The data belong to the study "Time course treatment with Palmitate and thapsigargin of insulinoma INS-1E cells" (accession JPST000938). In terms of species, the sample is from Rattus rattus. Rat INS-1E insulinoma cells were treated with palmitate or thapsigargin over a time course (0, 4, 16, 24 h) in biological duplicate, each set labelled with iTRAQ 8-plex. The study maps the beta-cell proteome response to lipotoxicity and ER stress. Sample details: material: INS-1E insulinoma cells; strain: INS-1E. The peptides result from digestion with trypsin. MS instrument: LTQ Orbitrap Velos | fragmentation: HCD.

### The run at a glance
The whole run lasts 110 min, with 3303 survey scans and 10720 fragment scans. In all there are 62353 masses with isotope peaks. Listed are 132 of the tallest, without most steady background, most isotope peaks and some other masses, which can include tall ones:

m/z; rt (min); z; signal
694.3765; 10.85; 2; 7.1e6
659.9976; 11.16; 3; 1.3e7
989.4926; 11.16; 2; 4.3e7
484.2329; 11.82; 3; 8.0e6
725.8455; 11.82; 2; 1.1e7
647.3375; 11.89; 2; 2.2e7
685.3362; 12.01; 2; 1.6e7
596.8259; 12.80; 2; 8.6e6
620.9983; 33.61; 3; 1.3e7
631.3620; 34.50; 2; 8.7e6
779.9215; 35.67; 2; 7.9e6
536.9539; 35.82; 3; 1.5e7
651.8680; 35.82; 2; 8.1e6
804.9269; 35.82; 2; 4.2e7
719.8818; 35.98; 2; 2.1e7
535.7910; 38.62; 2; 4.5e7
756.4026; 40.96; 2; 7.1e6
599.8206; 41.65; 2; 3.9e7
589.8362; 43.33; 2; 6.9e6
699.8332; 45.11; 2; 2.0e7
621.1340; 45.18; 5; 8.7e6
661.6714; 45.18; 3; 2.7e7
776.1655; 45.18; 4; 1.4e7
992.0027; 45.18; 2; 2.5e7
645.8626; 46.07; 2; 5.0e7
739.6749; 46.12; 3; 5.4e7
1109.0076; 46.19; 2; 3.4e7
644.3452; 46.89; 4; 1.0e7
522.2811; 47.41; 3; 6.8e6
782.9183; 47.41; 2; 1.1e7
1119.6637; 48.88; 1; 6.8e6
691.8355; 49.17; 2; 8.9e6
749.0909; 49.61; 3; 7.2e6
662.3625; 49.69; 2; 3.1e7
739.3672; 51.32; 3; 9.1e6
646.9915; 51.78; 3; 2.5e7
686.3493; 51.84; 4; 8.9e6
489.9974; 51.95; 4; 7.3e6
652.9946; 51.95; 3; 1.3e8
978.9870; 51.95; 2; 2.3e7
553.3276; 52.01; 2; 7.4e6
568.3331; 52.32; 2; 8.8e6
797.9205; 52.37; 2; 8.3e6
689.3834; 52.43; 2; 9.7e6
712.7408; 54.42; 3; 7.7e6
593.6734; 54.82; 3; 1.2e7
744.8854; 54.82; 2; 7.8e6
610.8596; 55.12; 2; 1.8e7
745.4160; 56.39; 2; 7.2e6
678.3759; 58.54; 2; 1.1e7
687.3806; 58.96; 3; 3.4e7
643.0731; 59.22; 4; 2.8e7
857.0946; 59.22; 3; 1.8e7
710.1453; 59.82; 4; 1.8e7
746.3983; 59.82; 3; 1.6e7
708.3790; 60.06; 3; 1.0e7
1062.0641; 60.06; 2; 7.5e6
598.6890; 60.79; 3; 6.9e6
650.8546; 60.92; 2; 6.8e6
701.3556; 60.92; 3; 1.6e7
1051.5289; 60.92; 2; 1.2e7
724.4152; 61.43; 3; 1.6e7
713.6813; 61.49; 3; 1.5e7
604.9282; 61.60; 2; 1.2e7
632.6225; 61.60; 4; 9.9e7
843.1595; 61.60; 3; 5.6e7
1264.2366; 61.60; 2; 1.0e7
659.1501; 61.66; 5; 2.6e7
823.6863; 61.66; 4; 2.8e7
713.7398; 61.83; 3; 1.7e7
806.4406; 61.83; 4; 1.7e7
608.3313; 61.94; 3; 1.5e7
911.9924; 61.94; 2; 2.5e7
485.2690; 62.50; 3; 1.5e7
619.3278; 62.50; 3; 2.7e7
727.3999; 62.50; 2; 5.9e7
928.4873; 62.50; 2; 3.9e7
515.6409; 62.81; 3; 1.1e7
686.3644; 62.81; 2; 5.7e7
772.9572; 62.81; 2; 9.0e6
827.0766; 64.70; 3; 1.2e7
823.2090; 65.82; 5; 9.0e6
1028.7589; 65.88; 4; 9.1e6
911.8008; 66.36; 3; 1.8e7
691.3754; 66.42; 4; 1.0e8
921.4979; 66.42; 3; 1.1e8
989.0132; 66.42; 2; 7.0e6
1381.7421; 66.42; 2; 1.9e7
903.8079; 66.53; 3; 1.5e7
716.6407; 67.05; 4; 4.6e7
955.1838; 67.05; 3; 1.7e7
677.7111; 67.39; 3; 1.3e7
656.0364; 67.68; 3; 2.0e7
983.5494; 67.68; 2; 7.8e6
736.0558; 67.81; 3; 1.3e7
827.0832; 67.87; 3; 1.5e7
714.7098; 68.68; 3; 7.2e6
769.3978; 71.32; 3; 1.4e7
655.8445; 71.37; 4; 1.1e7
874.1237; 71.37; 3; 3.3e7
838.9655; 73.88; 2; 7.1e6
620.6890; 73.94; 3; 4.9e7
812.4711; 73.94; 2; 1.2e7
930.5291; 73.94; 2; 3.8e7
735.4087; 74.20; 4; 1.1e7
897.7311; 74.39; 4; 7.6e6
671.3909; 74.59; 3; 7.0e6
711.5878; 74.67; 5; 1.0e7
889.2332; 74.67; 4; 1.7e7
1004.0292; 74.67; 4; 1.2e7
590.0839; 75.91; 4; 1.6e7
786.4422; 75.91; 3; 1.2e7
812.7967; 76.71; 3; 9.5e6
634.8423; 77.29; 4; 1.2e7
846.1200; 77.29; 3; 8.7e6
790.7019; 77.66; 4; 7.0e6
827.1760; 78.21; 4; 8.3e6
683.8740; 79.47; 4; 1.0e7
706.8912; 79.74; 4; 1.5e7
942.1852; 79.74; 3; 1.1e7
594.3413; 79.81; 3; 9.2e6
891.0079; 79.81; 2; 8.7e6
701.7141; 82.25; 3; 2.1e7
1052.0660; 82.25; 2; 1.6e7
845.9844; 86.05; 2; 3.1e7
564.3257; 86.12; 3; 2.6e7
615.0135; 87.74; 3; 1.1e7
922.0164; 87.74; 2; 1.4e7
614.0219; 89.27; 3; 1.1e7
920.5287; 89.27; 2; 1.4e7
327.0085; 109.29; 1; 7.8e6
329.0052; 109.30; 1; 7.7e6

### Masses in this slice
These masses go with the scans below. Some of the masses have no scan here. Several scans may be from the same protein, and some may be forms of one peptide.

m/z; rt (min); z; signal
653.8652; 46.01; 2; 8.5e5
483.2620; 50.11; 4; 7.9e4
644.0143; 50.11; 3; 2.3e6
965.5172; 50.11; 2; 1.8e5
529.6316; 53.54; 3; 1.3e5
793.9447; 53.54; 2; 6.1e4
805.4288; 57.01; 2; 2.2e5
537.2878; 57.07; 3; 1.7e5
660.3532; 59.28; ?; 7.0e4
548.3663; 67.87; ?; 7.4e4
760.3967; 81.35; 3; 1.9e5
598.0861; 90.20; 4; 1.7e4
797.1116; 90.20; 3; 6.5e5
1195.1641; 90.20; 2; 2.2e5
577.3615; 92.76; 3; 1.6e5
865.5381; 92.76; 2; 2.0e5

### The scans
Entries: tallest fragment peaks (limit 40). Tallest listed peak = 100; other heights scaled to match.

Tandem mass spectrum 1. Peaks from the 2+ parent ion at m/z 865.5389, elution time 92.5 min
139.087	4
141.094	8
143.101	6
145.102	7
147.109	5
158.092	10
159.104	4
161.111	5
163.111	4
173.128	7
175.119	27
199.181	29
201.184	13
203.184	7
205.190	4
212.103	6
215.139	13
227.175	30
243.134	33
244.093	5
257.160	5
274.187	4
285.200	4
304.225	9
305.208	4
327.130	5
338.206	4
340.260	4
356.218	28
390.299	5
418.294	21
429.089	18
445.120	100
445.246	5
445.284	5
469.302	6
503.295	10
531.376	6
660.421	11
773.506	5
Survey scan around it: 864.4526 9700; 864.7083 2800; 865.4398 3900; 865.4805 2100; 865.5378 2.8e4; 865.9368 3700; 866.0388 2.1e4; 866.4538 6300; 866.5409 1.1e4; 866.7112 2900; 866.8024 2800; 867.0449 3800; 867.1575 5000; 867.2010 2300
Identified fragments: 175.119 y1, 274.187 y2, 503.295 y4, 418.294 b1, 531.376 b2, 660.421 b3, 773.506 b4, 158.092 y1-NH3, 257.160 y2-NH3, 390.299 a1, 338.206 internal-LEL-H2O, 340.260 internal-LIL, 356.218 internal-LEL, 469.302 internal-LELI, 305.208 whole tag
Proposed peptide: (+304.21)-LLELILLDQTVR (prob. 0.99)
Source protein: Vir like m6A methyltransferase associated (Virma, D3ZKC9, Rattus norvegicus)

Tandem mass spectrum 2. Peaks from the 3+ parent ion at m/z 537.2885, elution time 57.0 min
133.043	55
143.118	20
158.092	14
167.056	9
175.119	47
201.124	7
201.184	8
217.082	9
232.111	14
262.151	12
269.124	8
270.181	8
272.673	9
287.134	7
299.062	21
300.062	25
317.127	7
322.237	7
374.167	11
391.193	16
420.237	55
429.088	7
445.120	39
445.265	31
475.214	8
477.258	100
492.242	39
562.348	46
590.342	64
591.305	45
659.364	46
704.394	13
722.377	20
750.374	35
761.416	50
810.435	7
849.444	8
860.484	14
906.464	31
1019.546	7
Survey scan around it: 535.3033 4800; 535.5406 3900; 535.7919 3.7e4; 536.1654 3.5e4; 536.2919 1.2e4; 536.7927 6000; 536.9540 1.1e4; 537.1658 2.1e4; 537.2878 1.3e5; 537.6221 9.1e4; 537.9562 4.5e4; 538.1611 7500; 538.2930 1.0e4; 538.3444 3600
Identified fragments: 175.119 y1, 391.193 y3, 492.242 y4, 591.305 y5, 704.394 y6, 761.416 y7, 860.484 y8, 420.237 b1, 477.258 b2, 590.342 b3, 750.374 b4, 849.444 b5, 906.464 b6, 1019.546 b7, 158.092 y1-NH3, 287.134 y2-NH3, 374.167 y3-NH3, 475.214 y4-NH3, 562.348 a3, 722.377 a4, 201.124 internal-VT, 217.082 internal-SE, 270.181 internal-VGI, 317.127 internal-C(+57.02)VG, 133.043 C(cam) immonium
Proposed peptide: (+304.21)-DGLC(+57.02)VGIVTSER (prob. 0.99)
Source protein: Ring finger protein 213 (Rnf213, A0A8I6AKP6, Rattus norvegicus)

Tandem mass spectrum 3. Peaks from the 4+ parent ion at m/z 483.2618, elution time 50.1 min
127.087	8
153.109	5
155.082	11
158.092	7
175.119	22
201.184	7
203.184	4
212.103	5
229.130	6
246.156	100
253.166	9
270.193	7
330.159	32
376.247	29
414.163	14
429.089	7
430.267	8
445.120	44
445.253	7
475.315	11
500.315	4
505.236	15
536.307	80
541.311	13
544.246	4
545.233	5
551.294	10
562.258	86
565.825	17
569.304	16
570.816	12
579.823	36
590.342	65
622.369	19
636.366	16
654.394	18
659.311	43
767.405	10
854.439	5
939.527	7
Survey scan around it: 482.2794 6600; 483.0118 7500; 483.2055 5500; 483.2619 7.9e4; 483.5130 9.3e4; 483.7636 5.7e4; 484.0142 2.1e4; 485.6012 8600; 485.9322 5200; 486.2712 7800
Identified fragments: 175.119 y1, 246.156 y2, 505.236 y5, 562.258 y6, 659.311 y7, 330.159 y7++, 376.247 b1, 475.315 b2, 590.342 b3, 430.267 b5++, 536.307 b7++, 579.823 b8++, 636.366 b9++, 158.092 y1-NH3, 229.130 y2-NH3, 544.246 y6-H2O, 545.233 y6-NH3, 570.816 b8-H2O++, 127.087 internal-PG-CO, 155.082 internal-PG, 212.103 internal-PGG, 270.193 internal-IR, 414.163 internal-PGGSD
Proposed peptide: (+304.21)-AVDIRPDSLPGGSDAR (prob. 0.99)
Source protein: Similar to human chromosome 1 open reading frame 122 (C5h1orf122, A0ABK0LUK5, Rattus norvegicus)

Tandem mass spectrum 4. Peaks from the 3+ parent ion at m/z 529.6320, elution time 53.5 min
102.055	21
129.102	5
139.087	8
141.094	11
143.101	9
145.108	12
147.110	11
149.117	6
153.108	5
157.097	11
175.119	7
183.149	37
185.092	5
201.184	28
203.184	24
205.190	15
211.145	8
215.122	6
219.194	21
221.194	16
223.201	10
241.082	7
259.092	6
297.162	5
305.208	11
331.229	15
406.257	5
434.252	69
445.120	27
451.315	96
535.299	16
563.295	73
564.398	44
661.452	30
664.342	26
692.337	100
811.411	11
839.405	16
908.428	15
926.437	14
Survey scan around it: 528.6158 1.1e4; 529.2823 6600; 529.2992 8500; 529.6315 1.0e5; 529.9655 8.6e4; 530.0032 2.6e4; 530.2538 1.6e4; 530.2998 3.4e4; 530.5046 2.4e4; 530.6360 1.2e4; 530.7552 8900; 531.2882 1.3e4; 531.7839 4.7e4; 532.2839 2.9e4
Identified fragments: 451.315 y1, 564.398 y2, 661.452 y3, 331.229 y3++, 434.252 b1, 563.295 b2, 692.337 b3, 839.405 b4, 926.437 b5, 908.428 b5-H2O, 406.257 a1, 535.299 a2, 664.342 a3, 811.411 a4, 157.097 internal-SP-CO, 183.149 internal-PL-CO, 185.092 internal-SP, 211.145 internal-PL, 241.082 internal-EE-H2O, 259.092 internal-EE, 102.055 E immonium, 305.208 whole tag
Proposed peptide: (+304.21)-EEEFSPLK(+304.21) (prob. 0.99)
Source protein: UDP-N-acetylhexosamine pyrophosphorylase-like protein 1 (Uap1l1, B5DEH4, Rattus norvegicus)

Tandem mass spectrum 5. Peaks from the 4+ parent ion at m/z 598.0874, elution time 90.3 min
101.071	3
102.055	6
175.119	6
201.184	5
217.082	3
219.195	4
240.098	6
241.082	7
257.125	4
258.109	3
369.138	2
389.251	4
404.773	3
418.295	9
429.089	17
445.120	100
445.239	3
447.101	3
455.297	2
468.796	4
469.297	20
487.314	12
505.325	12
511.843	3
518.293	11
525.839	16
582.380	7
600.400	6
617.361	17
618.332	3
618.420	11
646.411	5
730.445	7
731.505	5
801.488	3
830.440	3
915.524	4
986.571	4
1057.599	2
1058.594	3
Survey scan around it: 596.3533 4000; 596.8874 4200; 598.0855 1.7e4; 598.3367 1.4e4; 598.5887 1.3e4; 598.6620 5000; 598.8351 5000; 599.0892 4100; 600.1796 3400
Identified fragments: 175.119 y1, 389.251 y3, 518.293 y4, 617.361 y5, 730.445 y6, 801.488 y7, 915.524 y8, 986.571 y9, 1057.599 y10, 418.295 b1, 505.325 b2, 618.420 b3, 487.314 b2-H2O, 600.400 b3-H2O, 1058.594 b7-H2O, 257.125 internal-AAN, 101.071 Q immonium, 102.055 E immonium
Proposed peptide: (+304.21)-LSLLSEEQQAANALVETIR (prob. 0.99)
Source protein: RCG23015, isoform CRA_a (rCG_23015, A6KRC4, Rattus norvegicus)

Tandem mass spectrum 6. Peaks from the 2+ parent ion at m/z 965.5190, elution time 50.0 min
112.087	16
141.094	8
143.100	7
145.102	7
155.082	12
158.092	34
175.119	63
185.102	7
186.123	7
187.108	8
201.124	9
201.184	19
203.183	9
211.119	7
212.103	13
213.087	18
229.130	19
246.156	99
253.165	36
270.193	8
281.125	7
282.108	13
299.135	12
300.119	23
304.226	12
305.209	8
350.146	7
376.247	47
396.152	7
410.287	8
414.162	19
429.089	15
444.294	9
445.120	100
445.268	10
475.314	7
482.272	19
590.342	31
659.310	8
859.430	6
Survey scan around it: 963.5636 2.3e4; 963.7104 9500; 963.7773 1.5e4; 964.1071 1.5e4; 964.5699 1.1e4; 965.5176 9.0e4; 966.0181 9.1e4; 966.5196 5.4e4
The same neutral mass as scan 3, at another charge and at about the same time. Shared peaks include scan 3's b1, b2, b3, y1, y2 and y7.
Identified fragments: 175.119 y1, 246.156 y2, 659.310 y7, 859.430 y9, 376.247 b1, 475.314 b2, 590.342 b3, 158.092 y1-NH3, 229.130 y2-NH3, 155.082 internal-PG, 201.124 internal-SL, 212.103 internal-PGG, 213.087 internal-PD, 270.193 internal-IR, 282.108 internal-PDS-H2O, 299.135 internal-PGGS, 300.119 internal-PDS, 414.162 internal-PGGSD, 482.272 internal-DIRP, 112.087 R-NH3 immonium, 305.209 whole tag
Proposed peptide: (+304.21)-AVDIRPDSLPGGSDAR (prob. 0.90)
Source protein: Similar to human chromosome 1 open reading frame 122 (C5h1orf122, A0ABK0LUK5, Rattus norvegicus)

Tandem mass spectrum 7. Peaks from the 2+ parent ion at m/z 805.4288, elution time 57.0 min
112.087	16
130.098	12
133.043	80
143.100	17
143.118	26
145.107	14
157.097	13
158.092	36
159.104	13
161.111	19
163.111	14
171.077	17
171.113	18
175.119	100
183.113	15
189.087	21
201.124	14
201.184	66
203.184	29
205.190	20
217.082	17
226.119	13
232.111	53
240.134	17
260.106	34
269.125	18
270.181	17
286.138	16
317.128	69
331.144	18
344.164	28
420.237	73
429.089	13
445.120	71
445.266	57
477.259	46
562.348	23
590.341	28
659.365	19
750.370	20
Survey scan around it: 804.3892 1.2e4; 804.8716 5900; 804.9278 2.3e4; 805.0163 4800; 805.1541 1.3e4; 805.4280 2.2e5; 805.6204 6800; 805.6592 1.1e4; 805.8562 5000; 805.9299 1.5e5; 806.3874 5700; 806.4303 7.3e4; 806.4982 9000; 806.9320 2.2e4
Same neutral mass as scan 2, in a different charge state and at about the same time. Shared peaks include that scan's b1, b2, b3, b4 and y1.
Identified fragments: 175.119 y1, 420.237 b1, 477.259 b2, 590.341 b3, 750.370 b4, 158.092 y1-NH3, 562.348 a3, 270.181 internal-VGI, 317.128 internal-C(+57.02)VG, 331.144 internal-GLC(+57.02), 112.087 R-NH3 immonium, 133.043 C(cam) immonium
Proposed peptide: (+304.21)-DGLC(+57.02)VGIVTSER (prob. 0.90)
Source protein: Ring finger protein 213 (Rnf213, A0A8I6AKP6, Rattus norvegicus)

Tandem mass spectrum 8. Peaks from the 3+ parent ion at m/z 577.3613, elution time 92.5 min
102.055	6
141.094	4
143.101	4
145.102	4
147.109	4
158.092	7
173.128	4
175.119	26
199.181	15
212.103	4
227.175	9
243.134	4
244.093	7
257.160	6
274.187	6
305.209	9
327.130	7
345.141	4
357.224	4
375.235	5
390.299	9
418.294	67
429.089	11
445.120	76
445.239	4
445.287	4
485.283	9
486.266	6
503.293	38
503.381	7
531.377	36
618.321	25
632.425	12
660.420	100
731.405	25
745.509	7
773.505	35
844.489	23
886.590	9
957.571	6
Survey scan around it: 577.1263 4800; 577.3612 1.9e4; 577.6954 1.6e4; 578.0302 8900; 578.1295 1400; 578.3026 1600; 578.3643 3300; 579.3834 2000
Same neutral mass as scan 1, at another charge and at about the same time. The peaks in common include scan 1's b1, b2, b3, b4, y1, y2 and y4.
Identified fragments: 175.119 y1, 274.187 y2, 375.235 y3, 503.293 y4, 618.321 y5, 731.405 y6, 844.489 y7, 957.571 y8, 418.294 b1, 531.377 b2, 660.420 b3, 773.505 b4, 886.590 b5, 158.092 y1-NH3, 257.160 y2-NH3, 357.224 y3-H2O, 485.283 y4-H2O, 486.266 y4-NH3, 390.299 a1, 503.381 a2, 632.425 a3, 745.509 a4, 199.181 internal-LI-CO, 227.175 internal-LI, 243.134 internal-LE, 244.093 internal-DQ, 327.130 internal-DQT-H2O, 345.141 internal-DQT, 102.055 E immonium, 305.209 whole tag
Proposed peptide: (+304.21)-LLELILLDQTVR (prob. 0.99)
Source protein: Vir like m6A methyltransferase associated (Virma, D3ZKC9, Rattus norvegicus)

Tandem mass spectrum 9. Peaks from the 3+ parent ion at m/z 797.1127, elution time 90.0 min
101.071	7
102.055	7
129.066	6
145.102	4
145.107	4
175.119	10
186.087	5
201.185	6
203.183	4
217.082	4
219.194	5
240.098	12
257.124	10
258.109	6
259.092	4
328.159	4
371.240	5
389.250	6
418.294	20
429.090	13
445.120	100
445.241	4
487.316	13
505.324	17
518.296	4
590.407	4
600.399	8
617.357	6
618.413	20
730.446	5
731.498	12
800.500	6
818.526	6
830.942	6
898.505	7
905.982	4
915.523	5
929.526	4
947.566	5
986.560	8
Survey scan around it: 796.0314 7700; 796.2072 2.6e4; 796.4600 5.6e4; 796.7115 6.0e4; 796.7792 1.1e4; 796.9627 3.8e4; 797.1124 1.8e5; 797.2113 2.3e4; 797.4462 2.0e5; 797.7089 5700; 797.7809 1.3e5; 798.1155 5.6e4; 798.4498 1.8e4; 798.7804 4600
The same neutral mass as scan 5, in a different charge state and at about the same time. Shared peaks include scan 5's b3, y1, y3, y4, y5, y6, y8 and y9.
Identified fragments: 175.119 y1, 389.250 y3, 518.296 y4, 617.357 y5, 730.446 y6, 915.523 y8, 986.560 y9, 418.294 b1, 505.324 b2, 618.413 b3, 731.498 b4, 818.526 b5, 947.566 b6, 371.240 y3-H2O, 898.505 y8-NH3, 487.316 b2-H2O, 600.399 b3-H2O, 590.407 a3, 186.087 internal-AN, 217.082 internal-SE, 240.098 internal-EQ-H2O, 257.124 internal-QQ, 258.109 internal-EQ, 259.092 internal-EE, 328.159 internal-QQA, 101.071 Q immonium, 102.055 E immonium
Proposed peptide: (+304.21)-LSLLSEEQQAANALVETIR (prob. 0.99)
Source protein: RCG23015, isoform CRA_a (rCG_23015, A6KRC4, Rattus norvegicus)

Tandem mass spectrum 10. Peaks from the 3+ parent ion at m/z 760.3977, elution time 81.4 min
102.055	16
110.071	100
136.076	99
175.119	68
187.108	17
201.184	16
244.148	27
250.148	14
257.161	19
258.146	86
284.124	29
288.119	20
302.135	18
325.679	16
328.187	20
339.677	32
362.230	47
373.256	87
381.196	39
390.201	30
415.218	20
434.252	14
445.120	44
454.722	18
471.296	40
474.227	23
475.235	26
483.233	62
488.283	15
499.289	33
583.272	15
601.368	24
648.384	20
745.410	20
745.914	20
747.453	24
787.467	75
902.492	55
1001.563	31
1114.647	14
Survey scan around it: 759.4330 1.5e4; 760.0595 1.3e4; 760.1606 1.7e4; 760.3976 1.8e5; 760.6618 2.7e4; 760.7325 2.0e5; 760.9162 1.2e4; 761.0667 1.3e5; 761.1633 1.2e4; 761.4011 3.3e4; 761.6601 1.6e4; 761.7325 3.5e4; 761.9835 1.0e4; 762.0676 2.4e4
Identified fragments: 175.119 y1, 373.256 y3, 488.283 y4, 601.368 y5, 787.467 y7, 902.492 y8, 1001.563 y9, 1114.647 y10, 362.230 b1, 258.146 b2++, 339.677 b3++, 390.201 b4++, 454.722 b5++, 483.233 b6++, 583.272 b8++, 257.161 y2-NH3, 381.196 b4-H2O++, 474.227 b6-H2O++, 187.108 internal-SV, 284.124 internal-VDS-H2O, 288.119 internal-TEG, 302.135 internal-VDS, 328.187 internal-LVD, 415.218 internal-LVDS, 102.055 E immonium, 110.071 H immonium, 136.076 Y immonium
Proposed peptide: (+304.21)-GH(+15.99)YTEGAELVDSVLDVVR (prob. 0.60)
Source protein: Tubulin beta-5 chain (Tubb5, P69897, Rattus norvegicus) (or a close relative), if the peptide is right

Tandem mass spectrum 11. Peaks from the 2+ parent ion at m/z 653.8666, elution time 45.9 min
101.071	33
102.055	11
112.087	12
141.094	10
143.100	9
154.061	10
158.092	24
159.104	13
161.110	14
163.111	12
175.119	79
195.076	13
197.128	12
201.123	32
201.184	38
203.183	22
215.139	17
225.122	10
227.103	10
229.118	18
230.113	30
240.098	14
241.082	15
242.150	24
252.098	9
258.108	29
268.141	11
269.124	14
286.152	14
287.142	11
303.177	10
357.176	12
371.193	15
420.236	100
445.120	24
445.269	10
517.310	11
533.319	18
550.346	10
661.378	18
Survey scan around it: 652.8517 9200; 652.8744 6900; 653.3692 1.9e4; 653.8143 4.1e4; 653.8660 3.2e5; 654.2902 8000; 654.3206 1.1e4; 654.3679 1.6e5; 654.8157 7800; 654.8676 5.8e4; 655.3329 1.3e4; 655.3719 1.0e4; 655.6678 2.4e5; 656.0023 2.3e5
Identified fragments: 175.119 y1, 303.177 y2, 517.310 y4, 420.236 b1, 533.319 b2, 661.378 b3, 158.092 y1-NH3, 286.152 y2-NH3, 371.193 internal-LQE, 101.071 Q immonium, 102.055 E immonium, 112.087 R-NH3 immonium
Proposed peptide: (+304.21)-DLQEITQR (prob. 0.90); else (+304.21)-DQLETLQR (prob. 0.05)
Source protein: DOP1 leucine zipper like protein B (Dop1b, A0ABK0LFK5, Rattus norvegicus)

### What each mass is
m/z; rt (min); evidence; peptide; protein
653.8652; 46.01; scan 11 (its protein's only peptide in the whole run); (+304.21)-DLQEITQR; Dop1b (rests on one peptide)
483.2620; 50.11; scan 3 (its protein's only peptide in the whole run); (+304.21)-AVDIRPDSLPGGSDAR; C5h1orf122 (rests on one peptide)
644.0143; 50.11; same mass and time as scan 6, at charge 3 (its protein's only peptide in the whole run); (+304.21)-AVDIRPDSLPGGSDAR; C5h1orf122 (rests on one peptide)
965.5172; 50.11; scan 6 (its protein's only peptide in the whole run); (+304.21)-AVDIRPDSLPGGSDAR; C5h1orf122 (rests on one peptide)
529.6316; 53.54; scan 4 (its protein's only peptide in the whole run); (+304.21)-EEEFSPLK(+304.21); Uap1l1 (rests on one peptide)
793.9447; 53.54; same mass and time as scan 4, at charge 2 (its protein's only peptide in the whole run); (+304.21)-EEEFSPLK(+304.21); Uap1l1 (rests on one peptide)
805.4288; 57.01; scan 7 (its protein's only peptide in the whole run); (+304.21)-DGLC(+57.02)VGIVTSER; Rnf213 (rests on one peptide)
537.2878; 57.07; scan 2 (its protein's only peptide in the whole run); (+304.21)-DGLC(+57.02)VGIVTSER; Rnf213 (rests on one peptide)
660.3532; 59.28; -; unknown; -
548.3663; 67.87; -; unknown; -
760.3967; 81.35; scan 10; (+304.21)-GH(+15.99)YTEGAELVDSVLDVVR (uncertain); Tubb5 (or a close relative), if the peptide is right
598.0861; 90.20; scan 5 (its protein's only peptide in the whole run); (+304.21)-LSLLSEEQQAANALVETIR; RCG23015, isoform CRA_a (A6KRC4) (rests on one peptide)
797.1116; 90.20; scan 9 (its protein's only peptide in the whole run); (+304.21)-LSLLSEEQQAANALVETIR; RCG23015, isoform CRA_a (A6KRC4) (rests on one peptide)
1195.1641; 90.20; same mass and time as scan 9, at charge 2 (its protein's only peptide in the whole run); (+304.21)-LSLLSEEQQAANALVETIR; RCG23015, isoform CRA_a (A6KRC4) (rests on one peptide)
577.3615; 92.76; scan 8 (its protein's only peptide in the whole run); (+304.21)-LLELILLDQTVR; Virma (rests on one peptide)
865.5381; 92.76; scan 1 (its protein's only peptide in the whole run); (+304.21)-LLELILLDQTVR; Virma (rests on one peptide)